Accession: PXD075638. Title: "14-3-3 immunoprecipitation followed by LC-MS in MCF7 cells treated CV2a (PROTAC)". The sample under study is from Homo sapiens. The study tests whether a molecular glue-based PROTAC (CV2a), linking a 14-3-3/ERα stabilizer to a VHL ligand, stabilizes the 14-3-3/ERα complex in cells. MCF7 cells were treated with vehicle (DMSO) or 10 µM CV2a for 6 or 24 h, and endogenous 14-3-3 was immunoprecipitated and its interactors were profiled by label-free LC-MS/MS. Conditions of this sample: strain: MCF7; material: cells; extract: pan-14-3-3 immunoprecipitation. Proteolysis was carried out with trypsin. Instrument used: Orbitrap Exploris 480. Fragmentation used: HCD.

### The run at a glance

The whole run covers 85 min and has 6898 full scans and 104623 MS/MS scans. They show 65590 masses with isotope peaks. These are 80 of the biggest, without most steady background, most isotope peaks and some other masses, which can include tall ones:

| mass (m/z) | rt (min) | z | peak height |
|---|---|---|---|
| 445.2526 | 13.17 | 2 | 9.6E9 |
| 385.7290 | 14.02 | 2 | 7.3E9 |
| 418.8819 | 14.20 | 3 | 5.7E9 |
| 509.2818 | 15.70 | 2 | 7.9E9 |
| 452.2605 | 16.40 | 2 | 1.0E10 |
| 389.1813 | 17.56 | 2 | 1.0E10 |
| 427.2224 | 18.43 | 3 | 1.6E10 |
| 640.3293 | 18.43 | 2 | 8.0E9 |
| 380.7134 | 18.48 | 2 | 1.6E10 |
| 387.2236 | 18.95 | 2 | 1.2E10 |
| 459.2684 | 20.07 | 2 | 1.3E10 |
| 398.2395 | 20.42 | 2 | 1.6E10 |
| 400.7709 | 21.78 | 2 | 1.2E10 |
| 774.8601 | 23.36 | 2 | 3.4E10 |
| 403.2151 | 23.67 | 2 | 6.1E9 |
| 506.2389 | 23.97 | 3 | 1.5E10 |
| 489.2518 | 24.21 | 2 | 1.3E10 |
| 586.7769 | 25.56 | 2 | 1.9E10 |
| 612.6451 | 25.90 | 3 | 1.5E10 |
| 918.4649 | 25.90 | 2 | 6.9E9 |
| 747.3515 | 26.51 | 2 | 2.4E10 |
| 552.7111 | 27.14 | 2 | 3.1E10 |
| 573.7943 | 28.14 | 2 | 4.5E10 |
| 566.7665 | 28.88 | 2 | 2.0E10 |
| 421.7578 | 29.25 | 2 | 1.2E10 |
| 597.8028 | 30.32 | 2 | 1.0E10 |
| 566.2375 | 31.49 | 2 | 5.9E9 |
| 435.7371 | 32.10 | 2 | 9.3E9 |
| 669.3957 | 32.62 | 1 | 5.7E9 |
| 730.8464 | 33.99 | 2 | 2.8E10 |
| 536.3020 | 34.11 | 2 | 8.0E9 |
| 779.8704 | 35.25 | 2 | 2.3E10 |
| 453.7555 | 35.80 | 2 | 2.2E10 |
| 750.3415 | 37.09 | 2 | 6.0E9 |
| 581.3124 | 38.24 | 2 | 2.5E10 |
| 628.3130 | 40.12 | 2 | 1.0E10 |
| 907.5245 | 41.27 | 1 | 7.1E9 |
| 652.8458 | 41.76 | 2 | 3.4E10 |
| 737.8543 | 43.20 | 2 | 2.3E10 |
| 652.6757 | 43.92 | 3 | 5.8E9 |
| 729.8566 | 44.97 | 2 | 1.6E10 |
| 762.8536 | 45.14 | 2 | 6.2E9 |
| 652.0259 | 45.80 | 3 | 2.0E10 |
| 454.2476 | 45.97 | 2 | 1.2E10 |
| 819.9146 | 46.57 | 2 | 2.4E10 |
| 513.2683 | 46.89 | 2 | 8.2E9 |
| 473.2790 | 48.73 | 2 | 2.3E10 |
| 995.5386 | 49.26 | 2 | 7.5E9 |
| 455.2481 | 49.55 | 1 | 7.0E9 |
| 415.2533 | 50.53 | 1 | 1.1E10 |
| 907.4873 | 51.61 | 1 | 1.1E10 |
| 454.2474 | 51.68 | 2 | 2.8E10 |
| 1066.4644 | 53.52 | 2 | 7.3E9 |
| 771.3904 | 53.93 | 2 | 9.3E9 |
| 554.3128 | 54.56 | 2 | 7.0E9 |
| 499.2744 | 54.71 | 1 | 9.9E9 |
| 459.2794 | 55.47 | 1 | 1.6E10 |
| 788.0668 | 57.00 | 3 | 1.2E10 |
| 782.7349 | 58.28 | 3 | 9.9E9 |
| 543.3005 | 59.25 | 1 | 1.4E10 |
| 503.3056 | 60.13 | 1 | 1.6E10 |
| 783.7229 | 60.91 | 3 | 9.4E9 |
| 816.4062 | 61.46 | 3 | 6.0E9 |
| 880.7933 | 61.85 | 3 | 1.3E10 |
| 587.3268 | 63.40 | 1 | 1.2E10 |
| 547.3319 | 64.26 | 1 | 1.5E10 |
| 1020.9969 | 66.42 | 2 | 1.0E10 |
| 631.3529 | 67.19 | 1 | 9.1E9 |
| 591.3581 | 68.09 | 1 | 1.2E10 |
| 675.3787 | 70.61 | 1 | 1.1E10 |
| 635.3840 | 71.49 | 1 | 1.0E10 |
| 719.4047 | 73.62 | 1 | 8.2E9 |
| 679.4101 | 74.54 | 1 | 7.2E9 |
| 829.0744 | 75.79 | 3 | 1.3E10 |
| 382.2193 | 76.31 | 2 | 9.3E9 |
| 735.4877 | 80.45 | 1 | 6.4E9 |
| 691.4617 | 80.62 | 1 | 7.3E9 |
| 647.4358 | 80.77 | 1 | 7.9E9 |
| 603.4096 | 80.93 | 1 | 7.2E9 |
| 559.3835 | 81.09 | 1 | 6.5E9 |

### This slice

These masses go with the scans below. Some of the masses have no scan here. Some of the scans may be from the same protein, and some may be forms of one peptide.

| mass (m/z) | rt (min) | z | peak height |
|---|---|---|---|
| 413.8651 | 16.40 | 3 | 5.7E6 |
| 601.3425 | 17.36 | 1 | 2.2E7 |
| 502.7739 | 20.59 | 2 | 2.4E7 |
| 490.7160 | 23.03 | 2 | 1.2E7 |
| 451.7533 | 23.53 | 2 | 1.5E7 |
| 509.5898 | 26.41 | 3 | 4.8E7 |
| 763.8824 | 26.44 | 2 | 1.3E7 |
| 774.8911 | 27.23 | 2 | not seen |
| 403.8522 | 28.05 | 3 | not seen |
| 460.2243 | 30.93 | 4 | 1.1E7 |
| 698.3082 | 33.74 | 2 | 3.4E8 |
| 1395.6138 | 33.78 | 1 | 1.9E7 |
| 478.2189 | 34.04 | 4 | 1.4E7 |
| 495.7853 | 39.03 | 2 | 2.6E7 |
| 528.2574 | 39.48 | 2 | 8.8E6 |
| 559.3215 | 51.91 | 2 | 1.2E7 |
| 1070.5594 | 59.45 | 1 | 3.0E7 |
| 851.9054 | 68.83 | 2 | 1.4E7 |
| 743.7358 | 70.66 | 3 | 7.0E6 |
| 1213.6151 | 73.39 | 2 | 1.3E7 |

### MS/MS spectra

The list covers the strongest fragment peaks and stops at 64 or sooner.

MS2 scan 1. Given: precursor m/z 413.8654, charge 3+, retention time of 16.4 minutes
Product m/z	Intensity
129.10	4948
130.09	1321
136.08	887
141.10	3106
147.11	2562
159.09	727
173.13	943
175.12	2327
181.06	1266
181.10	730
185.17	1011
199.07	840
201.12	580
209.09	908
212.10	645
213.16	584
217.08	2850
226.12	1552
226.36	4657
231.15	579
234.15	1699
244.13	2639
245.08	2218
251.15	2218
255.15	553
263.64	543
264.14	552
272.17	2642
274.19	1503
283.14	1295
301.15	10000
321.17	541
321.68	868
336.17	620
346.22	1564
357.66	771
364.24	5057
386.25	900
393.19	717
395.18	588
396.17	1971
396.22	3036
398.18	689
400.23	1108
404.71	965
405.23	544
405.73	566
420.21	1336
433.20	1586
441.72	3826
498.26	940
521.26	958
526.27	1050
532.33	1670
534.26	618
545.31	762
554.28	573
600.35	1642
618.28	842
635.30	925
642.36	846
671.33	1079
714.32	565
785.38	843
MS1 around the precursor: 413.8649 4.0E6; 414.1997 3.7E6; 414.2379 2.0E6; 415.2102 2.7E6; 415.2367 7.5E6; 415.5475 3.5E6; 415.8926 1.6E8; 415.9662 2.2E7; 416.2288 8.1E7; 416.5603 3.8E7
Best hit: DELPNHNC[Carbamidomethyl]IK (very strong)
Labelled peaks: 129.10 -> y1-H2O | 130.09 -> y1-NH3 | 147.11 -> y1 | 217.08 -> a2 | 245.08 -> b2 | 336.17 -> y5++ | 393.19 -> y6++ | 433.20 -> y7-NH3++ | 441.72 -> y7++ | 498.26 -> y8++ | 534.26 -> y4 | 671.33 -> y5 | 785.38 -> y6
Likely interfering peptide: HLIPAANTGESK [z=3] - 234.15 -> y2 | 251.15 -> b2 | 364.24 -> b3 | 420.21 -> y4 | 521.26 -> y5 | 532.33 -> b5 | 635.30 -> y6

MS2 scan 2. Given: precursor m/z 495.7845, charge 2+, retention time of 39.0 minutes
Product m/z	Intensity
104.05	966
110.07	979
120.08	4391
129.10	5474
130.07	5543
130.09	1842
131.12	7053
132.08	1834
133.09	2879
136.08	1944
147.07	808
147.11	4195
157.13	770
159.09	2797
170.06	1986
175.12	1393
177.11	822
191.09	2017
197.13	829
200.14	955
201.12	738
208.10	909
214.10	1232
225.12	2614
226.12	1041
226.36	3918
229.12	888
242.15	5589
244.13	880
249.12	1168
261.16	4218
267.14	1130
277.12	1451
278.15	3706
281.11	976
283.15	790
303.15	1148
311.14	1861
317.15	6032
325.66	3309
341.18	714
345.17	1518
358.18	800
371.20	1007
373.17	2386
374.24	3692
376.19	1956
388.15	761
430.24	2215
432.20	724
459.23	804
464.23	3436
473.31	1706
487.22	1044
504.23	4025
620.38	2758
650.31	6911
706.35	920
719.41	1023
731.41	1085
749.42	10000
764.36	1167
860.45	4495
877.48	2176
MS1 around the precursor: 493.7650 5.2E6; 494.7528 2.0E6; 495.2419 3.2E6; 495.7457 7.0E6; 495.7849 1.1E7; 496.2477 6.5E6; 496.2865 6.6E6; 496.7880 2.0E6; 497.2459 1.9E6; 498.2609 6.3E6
Best hit: LQEFVLNK (very strong)
Labelled peaks: 120.08 -> immonium F | 129.10 -> y1-H2O | 130.09 -> y1-NH3 | 147.11 -> y1 | 225.12 -> b2-NH3 | 242.15 -> b2 | 244.13 -> y2-NH3 | 261.16 -> y2 | 358.18 -> internal EFV-H2O | 371.20 -> b3 | 374.24 -> y3 | 376.19 -> internal EFV | 430.24 -> y7-H2O++ | 473.31 -> y4 | 620.38 -> y5 | 731.41 -> y6-H2O | 749.42 -> y6 | 860.45 -> y7-NH3 | 877.48 -> y7

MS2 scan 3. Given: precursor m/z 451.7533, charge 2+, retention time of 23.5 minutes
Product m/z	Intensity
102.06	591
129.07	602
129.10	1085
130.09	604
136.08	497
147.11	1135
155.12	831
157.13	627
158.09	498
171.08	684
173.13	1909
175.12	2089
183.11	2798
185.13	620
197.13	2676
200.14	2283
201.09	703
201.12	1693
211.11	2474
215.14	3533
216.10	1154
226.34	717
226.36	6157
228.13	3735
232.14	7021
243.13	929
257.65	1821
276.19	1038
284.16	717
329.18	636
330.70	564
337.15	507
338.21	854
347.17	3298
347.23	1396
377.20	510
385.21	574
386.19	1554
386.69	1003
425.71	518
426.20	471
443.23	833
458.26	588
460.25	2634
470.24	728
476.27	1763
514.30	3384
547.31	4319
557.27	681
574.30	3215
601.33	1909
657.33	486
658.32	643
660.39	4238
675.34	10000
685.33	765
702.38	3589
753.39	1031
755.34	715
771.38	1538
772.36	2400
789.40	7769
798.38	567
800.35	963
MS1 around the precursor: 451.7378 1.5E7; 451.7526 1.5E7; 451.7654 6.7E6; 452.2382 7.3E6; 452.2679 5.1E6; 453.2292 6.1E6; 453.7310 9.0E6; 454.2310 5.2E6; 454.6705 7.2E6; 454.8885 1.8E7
Best hit: LSTSPLER (very strong)
Labelled peaks: 102.06 -> immonium E | 158.09 -> y1-NH3 | 173.13 -> a2 | 175.12 -> y1 | 183.11 -> b2-H2O | 201.12 -> b2 | 257.65 -> y4++ | 284.16 -> b3-H2O | 514.30 -> y4 | 601.33 -> y5 | 702.38 -> y6

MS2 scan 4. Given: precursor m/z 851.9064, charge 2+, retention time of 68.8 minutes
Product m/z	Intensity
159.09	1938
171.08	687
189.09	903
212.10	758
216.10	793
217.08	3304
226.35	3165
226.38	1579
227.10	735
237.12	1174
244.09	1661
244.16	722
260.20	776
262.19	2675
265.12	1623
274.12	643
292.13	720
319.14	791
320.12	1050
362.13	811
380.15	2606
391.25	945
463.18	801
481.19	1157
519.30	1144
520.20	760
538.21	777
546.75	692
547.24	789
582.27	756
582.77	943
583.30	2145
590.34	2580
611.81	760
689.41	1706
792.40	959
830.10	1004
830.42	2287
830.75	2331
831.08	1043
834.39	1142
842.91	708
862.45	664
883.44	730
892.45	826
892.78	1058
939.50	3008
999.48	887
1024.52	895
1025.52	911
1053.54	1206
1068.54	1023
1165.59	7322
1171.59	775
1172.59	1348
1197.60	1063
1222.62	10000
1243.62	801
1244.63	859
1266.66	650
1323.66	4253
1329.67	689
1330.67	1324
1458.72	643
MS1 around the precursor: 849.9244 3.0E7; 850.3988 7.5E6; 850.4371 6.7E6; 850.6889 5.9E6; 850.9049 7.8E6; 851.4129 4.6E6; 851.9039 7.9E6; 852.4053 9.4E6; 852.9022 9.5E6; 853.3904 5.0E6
Best hit: TDYTGPESYVAQMIK (very strong)
Labelled peaks: 189.09 -> a2 | 217.08 -> b2 | 227.10 -> internal PE | 237.12 -> internal YT-CO | 260.20 -> y2 | 265.12 -> internal YT | 362.13 -> b3-H2O | 380.15 -> b3 | 463.18 -> b4-H2O | 481.19 -> b4 | 519.30 -> y4 | 520.20 -> b5-H2O | 538.21 -> b5 | 583.30 -> y10++ | 590.34 -> y5 | 611.81 -> y11++ | 689.41 -> y6 | 939.50 -> y8 | 1068.54 -> y9 | 1165.59 -> y10 | 1222.62 -> y11 | 1323.66 -> y12

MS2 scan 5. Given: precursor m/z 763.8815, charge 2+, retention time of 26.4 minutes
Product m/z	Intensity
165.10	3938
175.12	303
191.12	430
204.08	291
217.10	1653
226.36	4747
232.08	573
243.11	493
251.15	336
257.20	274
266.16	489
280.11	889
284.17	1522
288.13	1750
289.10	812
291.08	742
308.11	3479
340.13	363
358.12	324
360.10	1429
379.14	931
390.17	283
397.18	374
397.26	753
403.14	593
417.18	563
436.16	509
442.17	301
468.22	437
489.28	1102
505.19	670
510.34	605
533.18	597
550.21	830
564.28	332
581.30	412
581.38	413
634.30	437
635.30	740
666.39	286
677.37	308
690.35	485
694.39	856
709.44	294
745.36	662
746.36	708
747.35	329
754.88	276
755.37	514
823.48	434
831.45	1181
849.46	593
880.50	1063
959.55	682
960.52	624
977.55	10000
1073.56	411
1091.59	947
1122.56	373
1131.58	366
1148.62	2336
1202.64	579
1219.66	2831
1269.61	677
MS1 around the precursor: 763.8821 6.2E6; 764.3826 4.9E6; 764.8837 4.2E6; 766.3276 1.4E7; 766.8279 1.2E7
Best hit: FC[Carbamidomethyl]AGNPGNQALLHK (very strong)
Labelled peaks: 204.08 -> internal C[Carbamidomethyl]A-CO | 232.08 -> internal C[Carbamidomethyl]A | 243.11 -> internal NQ | 251.15 -> internal LH | 266.16 -> y2-H2O | 280.11 -> a2 | 284.17 -> y2 | 289.10 -> internal C[Carbamidomethyl]AG | 308.11 -> b2 | 379.14 -> b3 | 397.18 -> internal PGNQ | 397.26 -> y3 | 403.14 -> internal C[Carbamidomethyl]AGN | 436.16 -> b4 | 468.22 -> internal PGNQA | 489.28 -> y9++ | 510.34 -> y4 | 533.18 -> b5-NH3 | 550.21 -> b5 | 581.38 -> y5 | 690.35 -> y13++ | 709.44 -> y6 | 754.88 -> precursor-H2O++ | 755.37 -> precursor-NH3++ | 823.48 -> y7 | 880.50 -> y8 | 960.52 -> y9-NH3 | 977.55 -> y9 | 1091.59 -> y10 | 1131.58 -> y11-NH3 | 1148.62 -> y11 | 1202.64 -> y12-NH3 | 1219.66 -> y12

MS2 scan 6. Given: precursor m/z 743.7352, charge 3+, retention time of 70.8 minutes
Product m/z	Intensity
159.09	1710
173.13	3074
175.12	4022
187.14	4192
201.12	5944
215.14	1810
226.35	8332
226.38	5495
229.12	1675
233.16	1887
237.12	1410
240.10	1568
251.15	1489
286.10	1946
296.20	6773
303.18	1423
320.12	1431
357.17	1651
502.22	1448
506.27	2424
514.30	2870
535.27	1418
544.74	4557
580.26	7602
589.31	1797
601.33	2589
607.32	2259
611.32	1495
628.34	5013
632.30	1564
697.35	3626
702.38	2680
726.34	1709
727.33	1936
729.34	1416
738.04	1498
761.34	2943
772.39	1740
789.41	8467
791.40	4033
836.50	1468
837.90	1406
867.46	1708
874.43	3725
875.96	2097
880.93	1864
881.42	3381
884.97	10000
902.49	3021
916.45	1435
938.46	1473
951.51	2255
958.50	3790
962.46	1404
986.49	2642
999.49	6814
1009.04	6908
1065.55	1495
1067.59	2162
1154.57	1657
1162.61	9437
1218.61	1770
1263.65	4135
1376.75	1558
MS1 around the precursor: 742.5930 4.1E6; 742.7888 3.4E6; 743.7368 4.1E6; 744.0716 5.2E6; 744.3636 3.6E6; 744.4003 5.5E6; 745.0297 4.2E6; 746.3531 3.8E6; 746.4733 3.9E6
Relative to scan 3, the neutral mass is about 1326.69 Da heavier. Shared peaks include scan 3's b2, y1, y4, y5 and y6.
Best hit: LSLFPGTHLTPYLSTSPLER (very strong)
Labelled peaks: 173.13 -> a2 | 175.12 -> y1 | 201.12 -> b2 | 296.20 -> b3-H2O | 514.30 -> y4 | 601.33 -> y5 | 607.32 -> internal PGTHLT | 702.38 -> y6 | 772.39 -> y7-NH3 | 789.41 -> y7 | 875.96 -> y16-H2O++ | 884.97 -> y16++ | 902.49 -> y8 | 958.50 -> y17++ | 1065.55 -> y9 | 1067.59 -> b10 | 1162.61 -> y10 | 1263.65 -> y11 | 1376.75 -> y12

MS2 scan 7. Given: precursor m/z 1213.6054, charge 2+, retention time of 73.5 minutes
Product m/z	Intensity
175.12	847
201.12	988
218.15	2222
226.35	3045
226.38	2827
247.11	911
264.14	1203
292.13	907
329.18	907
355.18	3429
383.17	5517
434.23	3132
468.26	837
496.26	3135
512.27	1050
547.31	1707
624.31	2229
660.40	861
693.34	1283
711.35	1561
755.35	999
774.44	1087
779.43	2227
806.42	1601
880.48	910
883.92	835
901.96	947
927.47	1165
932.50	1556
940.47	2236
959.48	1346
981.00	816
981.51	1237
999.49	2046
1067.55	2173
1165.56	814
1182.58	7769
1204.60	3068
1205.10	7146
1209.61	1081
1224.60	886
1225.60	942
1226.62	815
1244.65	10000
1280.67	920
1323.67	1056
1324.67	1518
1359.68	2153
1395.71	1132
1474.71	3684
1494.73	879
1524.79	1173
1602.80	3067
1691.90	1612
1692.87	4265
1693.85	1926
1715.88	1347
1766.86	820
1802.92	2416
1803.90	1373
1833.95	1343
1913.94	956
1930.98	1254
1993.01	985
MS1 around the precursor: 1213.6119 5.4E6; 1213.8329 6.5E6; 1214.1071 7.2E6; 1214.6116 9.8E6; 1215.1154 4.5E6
Best hit: SLVESGC[Carbamidomethyl]PASIVNELIENAHER with an M+2 precursor (moderate); SLVESGC[Carbamidomethyl]PASIVN[Deamidated]ELIENAHER with an M+1 precursor (very weak)
A deamidated peptide is hard to tell from a heavier isotope of the unmodified one.
Labelled peaks, assuming the first: 175.12 -> y1 | 201.12 -> b2 | 755.35 -> y6 | 981.51 -> y8 | 1182.58 -> b12-H2O | 1224.60 -> y10 | 1225.60 -> y10 M+1 | 1323.67 -> y11 | 1324.67 -> y11 M+1

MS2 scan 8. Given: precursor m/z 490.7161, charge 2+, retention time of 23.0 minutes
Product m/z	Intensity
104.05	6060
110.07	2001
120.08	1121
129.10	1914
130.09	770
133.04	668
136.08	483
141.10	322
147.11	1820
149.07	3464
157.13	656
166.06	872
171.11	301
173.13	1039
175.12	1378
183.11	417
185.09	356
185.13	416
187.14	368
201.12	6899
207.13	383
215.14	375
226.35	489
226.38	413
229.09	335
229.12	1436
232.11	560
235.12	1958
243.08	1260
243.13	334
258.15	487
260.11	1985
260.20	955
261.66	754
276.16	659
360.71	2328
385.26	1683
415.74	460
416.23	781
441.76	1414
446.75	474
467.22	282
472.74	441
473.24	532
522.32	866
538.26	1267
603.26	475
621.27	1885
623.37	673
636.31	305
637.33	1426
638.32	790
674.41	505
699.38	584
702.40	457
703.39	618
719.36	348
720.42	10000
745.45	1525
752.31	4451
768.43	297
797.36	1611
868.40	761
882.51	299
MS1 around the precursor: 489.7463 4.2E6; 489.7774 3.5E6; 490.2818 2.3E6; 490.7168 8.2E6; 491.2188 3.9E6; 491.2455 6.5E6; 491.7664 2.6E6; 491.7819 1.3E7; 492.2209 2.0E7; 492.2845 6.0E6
Best hit: DLMESEEK (strong)
Labelled peaks: 104.05 -> immonium M | 129.10 -> y1-H2O | 130.09 -> y1-NH3 | 147.11 -> y1 | 201.12 -> a2 | 229.12 -> b2 | 258.15 -> y2-H2O | 276.16 -> y2 | 603.26 -> y5-H2O | 621.27 -> y5 | 752.31 -> y6

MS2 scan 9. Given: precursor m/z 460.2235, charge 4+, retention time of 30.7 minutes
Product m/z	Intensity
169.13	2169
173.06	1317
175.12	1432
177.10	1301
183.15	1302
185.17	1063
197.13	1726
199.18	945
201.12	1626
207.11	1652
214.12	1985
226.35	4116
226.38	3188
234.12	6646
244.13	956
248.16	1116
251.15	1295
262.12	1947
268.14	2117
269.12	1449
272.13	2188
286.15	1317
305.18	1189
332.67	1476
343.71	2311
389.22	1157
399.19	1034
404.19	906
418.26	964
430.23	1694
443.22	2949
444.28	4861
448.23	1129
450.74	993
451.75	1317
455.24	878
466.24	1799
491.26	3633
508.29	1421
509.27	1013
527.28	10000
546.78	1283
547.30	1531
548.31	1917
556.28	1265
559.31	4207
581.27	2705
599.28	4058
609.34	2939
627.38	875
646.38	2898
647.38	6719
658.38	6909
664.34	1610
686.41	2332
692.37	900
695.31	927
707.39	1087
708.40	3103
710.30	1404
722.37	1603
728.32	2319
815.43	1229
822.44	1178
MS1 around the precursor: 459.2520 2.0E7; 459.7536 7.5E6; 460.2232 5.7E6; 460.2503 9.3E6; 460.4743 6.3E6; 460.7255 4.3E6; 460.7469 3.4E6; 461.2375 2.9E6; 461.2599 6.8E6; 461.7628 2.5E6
Best hit: ERPTDEEGFLHPPGEK (very strong)
Labelled peaks: 268.14 -> b2-H2O | 269.12 -> b2-NH3 | 286.15 -> b2 | 332.67 -> y6++ | 389.22 -> y7++ | 430.23 -> y4 | 455.24 -> internal GFLH | 466.24 -> b4-H2O | 491.26 -> y9++ | 509.27 -> y5-H2O | 527.28 -> y5 | 546.78 -> y10-H2O++ | 581.27 -> b5-H2O | 599.28 -> b5 | 664.34 -> y6 | 710.30 -> b6-H2O | 728.32 -> b6
Likely interfering peptide: DGVVEITGK [z=2] - 173.06 -> b2 | 272.13 -> b3 | 305.18 -> y3 | 418.26 -> y4 | 646.38 -> y6

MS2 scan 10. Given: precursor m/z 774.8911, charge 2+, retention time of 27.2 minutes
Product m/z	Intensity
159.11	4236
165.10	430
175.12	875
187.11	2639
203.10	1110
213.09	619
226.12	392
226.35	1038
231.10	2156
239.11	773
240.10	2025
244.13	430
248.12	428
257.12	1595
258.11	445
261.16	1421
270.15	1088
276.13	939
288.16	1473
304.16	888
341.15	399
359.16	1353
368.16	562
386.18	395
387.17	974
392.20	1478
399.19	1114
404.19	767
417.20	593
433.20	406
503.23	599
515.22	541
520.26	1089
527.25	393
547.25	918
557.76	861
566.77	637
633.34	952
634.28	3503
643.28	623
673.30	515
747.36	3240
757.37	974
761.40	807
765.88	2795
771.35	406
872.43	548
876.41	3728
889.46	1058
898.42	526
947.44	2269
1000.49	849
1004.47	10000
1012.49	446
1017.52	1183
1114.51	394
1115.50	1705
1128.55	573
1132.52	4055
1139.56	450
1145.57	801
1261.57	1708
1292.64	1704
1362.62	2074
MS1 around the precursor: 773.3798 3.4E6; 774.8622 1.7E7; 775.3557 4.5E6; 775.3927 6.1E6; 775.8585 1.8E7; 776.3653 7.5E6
Best hit: QQFQQQQLQMNK (strong)
Labelled peaks: 239.11 -> b2-H2O | 240.10 -> b2-NH3 | 244.13 -> y2-NH3 | 257.12 -> b2 | 261.16 -> y2 | 387.17 -> b3-NH3 | 392.20 -> y3 | 404.19 -> b3 | 503.23 -> y4-NH3 | 515.22 -> b4-NH3 | 520.26 -> y4 | 633.34 -> y5 | 643.28 -> b5-NH3 | 761.40 -> y6 | 765.88 -> precursor-H2O++ | 771.35 -> b6-NH3 | 872.43 -> y7-NH3 | 889.46 -> y7 | 898.42 -> b7-H2O | 1000.49 -> y8-NH3 | 1012.49 -> b8-NH3 | 1017.52 -> y8 | 1128.55 -> y9-NH3 | 1139.56 -> b9-H2O | 1145.57 -> y9 | 1292.64 -> y10
Likely interfering peptide: SVTEQGAELSNEER [z=2] - 175.12 -> y1 | 187.11 -> b2 | 288.16 -> b3 | 304.16 -> y2 | 417.20 -> b4 | 433.20 -> y3 | 547.25 -> y4 | 634.28 -> y5 | 747.36 -> y6 | 876.41 -> y7 | 947.44 -> y8 | 1004.47 -> y9 | 1132.52 -> y10 | 1261.57 -> y11 | 1362.62 -> y12

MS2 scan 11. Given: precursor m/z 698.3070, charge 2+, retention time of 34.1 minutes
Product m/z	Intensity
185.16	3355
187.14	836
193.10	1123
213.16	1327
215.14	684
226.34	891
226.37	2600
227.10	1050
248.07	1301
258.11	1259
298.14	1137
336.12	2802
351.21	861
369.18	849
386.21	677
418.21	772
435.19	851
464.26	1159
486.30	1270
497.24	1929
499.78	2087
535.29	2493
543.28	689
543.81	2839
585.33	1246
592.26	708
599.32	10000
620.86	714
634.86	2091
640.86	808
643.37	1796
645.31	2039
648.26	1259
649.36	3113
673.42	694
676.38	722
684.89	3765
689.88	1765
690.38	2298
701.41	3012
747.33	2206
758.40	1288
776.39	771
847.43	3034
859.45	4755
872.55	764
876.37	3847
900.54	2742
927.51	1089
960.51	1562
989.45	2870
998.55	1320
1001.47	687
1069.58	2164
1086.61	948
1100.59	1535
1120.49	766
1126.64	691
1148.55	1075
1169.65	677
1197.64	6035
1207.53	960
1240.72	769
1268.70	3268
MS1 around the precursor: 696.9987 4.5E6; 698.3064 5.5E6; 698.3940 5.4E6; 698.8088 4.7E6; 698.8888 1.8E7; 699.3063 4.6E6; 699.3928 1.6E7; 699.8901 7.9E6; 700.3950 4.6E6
Best hit: TSSMLEVDDEGGR (strong)
Labelled peaks: 258.11 -> b3-H2O | 418.21 -> y4 | 648.26 -> y6 | 747.33 -> y7 | 876.37 -> y8 | 989.45 -> y9 | 1120.49 -> y10 | 1207.53 -> y11
Likely interfering peptide: GYDVIAQAQSGTGK [z=2] - 336.12 -> b3 | 435.19 -> b4 | 776.39 -> y8 | 847.43 -> y9 | 960.51 -> y10

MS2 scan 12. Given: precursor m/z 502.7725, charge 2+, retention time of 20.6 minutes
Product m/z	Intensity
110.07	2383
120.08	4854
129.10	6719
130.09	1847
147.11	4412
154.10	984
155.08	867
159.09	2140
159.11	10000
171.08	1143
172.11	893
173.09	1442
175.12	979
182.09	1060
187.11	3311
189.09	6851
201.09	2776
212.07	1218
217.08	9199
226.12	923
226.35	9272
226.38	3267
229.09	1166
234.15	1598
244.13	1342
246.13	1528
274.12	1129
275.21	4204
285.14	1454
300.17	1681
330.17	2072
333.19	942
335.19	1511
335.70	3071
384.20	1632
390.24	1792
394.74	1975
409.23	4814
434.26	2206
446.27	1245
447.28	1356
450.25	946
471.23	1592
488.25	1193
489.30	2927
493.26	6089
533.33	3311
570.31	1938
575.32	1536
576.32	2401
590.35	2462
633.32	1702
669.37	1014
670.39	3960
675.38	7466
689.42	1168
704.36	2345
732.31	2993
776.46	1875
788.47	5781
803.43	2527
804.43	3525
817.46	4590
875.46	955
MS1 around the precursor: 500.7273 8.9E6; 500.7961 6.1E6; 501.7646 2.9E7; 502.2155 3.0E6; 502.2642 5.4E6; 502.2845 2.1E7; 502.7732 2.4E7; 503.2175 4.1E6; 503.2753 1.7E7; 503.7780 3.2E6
Best hit: SELWVDKK (very strong)
Labelled peaks: 129.10 -> y1-H2O | 130.09 -> y1-NH3 | 147.11 -> y1 | 159.09 -> immonium W | 189.09 -> a2 | 217.08 -> b2 | 275.21 -> y2 | 330.17 -> b3 | 390.24 -> y3 | 394.74 -> y6++ | 450.25 -> y7-H2O++ | 489.30 -> y4 | 675.38 -> y5 | 788.47 -> y6

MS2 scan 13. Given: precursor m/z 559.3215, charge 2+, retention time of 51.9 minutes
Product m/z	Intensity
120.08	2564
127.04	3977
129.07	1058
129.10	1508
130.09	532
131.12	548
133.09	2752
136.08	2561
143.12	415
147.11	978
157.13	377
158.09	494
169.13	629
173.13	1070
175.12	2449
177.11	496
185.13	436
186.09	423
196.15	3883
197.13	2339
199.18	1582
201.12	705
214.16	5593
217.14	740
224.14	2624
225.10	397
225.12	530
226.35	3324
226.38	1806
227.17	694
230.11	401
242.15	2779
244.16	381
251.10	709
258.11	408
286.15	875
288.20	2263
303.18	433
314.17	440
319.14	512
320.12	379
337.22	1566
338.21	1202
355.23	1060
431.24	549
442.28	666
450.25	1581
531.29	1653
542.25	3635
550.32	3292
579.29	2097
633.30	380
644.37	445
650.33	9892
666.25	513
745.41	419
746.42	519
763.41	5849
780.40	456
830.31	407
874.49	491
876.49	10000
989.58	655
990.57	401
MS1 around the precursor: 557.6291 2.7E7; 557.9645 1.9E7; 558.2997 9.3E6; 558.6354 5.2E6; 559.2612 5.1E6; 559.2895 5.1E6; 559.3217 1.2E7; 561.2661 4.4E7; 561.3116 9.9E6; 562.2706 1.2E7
Best hit: QILIAEFQR (very strong)
Labelled peaks: 120.08 -> immonium F | 157.13 -> internal IA-CO | 158.09 -> y1-NH3 | 175.12 -> y1 | 185.13 -> internal IA | 199.18 -> internal IL-CO | 214.16 -> a2 | 224.14 -> b2-H2O | 225.12 -> b2-NH3 | 227.17 -> internal IL | 242.15 -> b2 | 286.15 -> y2-NH3 | 303.18 -> y2 | 314.17 -> internal IAE | 337.22 -> b3-H2O | 338.21 -> b3-NH3 | 355.23 -> b3 | 450.25 -> y3 | 550.32 -> precursor-H2O++ | 579.29 -> y4 | 633.30 -> y5-NH3 | 650.33 -> y5 | 763.41 -> y6 | 876.49 -> y7 | 989.58 -> y8

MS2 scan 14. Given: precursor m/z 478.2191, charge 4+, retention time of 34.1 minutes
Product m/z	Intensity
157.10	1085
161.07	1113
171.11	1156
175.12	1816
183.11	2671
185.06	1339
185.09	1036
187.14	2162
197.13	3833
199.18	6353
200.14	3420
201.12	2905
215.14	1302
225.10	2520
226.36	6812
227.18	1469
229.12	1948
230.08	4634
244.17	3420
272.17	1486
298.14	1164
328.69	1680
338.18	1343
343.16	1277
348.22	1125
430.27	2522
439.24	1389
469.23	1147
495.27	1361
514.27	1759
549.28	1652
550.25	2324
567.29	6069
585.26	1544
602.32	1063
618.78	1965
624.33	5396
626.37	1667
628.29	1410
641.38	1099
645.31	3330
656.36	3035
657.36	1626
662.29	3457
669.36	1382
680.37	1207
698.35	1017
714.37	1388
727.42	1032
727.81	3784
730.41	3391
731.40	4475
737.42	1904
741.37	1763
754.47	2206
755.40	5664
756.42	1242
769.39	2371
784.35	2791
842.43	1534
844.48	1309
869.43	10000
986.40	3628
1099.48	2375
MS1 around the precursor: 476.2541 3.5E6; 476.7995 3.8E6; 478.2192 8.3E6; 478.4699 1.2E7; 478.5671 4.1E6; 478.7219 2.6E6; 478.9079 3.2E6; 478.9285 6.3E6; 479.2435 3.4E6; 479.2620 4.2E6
Best hit: LDNLMSHLSDC[Carbamidomethyl]EHNPK (very strong)
Labelled peaks: 201.12 -> a2 | 229.12 -> b2 | 244.17 -> y2 | 343.16 -> b3 | 495.27 -> y4 | 618.78 -> y10++ | 662.29 -> y11++ | 727.81 -> y12++ | 784.35 -> y6 | 986.40 -> y8 | 1099.48 -> y9

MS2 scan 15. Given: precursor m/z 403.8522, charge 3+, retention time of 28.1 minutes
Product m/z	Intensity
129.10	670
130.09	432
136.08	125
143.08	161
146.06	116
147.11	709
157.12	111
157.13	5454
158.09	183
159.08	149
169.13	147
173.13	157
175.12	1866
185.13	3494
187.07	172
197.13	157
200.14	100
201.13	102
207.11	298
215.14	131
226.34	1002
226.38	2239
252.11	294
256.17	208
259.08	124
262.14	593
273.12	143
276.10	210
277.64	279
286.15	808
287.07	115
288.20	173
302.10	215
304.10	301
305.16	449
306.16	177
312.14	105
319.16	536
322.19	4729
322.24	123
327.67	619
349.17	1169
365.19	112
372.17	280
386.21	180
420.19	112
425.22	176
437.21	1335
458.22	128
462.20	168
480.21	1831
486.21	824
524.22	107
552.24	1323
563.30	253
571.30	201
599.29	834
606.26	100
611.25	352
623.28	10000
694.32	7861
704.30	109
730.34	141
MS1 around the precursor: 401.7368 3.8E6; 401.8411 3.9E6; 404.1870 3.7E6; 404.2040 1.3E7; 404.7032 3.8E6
Best hit: SFHNLMMSDK (strong)
Labelled peaks: 129.10 -> y1-H2O | 130.09 -> y1-NH3 | 147.11 -> y1 | 207.11 -> a2 | 262.14 -> y2 | 349.17 -> y3 | 372.17 -> b3 | 458.22 -> a4 | 462.20 -> y4-H2O | 480.21 -> y4 | 486.21 -> b4 | 571.30 -> a5 | 599.29 -> b5 | 611.25 -> y5 | 730.34 -> b6
Likely interfering peptide: LAADDFR [z=2] - 175.12 -> y1 | 185.13 -> b2 | 256.17 -> b3 | 322.19 -> y2 | 437.21 -> y3 | 552.24 -> y4 | 623.28 -> y5 | 694.32 -> y6

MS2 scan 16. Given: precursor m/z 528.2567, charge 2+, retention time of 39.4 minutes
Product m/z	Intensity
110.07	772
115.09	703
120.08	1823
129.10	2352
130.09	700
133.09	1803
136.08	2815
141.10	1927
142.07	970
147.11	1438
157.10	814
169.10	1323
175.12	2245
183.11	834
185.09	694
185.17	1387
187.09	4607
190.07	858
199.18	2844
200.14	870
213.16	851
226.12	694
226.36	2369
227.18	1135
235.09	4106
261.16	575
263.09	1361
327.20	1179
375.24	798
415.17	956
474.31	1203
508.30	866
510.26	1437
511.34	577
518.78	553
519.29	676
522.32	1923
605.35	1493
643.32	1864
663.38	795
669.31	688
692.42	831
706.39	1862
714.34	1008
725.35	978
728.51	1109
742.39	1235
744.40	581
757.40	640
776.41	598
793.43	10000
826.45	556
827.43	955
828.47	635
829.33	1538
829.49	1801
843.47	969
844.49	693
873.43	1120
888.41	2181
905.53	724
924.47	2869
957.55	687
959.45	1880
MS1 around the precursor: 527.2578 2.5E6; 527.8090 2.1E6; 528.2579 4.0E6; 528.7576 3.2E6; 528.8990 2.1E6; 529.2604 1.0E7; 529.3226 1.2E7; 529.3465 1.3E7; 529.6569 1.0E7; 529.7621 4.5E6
Best hit: MMSTMVLSR (very strong)
Labelled peaks: 175.12 -> y1 | 235.09 -> a2 | 263.09 -> b2 | 375.24 -> y3 | 474.31 -> y4 | 605.35 -> y5 | 706.39 -> y6 | 793.43 -> y7 | 924.47 -> y8

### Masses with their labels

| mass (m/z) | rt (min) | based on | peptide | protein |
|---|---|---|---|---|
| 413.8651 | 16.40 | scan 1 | DELPNHNC[Carbamidomethyl]IK | RNF41 |
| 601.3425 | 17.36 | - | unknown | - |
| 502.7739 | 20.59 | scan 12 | SELWVDKK | ITPR3 |
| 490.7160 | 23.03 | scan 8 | DLMESEEK | ITPR3 |
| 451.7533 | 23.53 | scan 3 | LSTSPLER | HDAC4 |
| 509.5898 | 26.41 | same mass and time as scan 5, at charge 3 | FC[Carbamidomethyl]AGNPGNQALLHK | ITPR3 |
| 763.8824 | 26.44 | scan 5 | FC[Carbamidomethyl]AGNPGNQALLHK | ITPR3 |
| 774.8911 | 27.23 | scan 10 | QQFQQQQLQMNK | HDAC4 |
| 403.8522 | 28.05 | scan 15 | SFHNLMMSDK | ITPR3 |
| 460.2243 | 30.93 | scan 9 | ERPTDEEGFLHPPGEK | ITPR3 |
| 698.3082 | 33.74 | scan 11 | TSSMLEVDDEGGR | ITPR3 |
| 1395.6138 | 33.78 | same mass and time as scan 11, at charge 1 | TSSMLEVDDEGGR | ITPR3 |
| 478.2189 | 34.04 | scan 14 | LDNLMSHLSDC[Carbamidomethyl]EHNPK | RNF41 |
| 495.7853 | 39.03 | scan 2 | LQEFVLNK | HDAC4 |
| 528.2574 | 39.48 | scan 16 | MMSTMVLSR | ITPR3 |
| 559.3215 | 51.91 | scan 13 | QILIAEFQR | HDAC4 |
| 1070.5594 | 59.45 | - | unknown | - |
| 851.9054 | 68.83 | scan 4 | TDYTGPESYVAQMIK | ITPR3 |
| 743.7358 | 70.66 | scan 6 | LSLFPGTHLTPYLSTSPLER | HDAC4 |
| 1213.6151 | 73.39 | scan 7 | SLVESGC[Carbamidomethyl]PASIVNELIENAHER with an M+2 precursor (uncertain) | RNF41 |

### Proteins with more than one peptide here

- Scans 1, 7 and 14: 3 peptides of E3 ubiquitin-protein ligase NRDP1 (RNF41, Q9H4P4). These scans cover residues 96-111, 127-136 and 232-253 of its 317 residues.
- Scans 2, 3, 6, 10 and 13: 5 peptides of Histone deacetylase 4 (HDAC4, P56524). These scans cover residues 87-95, 175-182, 385-404 and 495-506 of its 1084 residues.
- Scans 4, 5, 8, 9, 11, 12, 15 and 16: 8 peptides of Inositol 1,4,5-trisphosphate-gated calcium channel ITPR3 (ITPR3, Q14573). These scans cover residues 923-931, 1041-1053, 1124-1131, 1149-1164, 1235-1248, 1653-1660, 1771-1780 and 2581-2595 of its 2671 residues.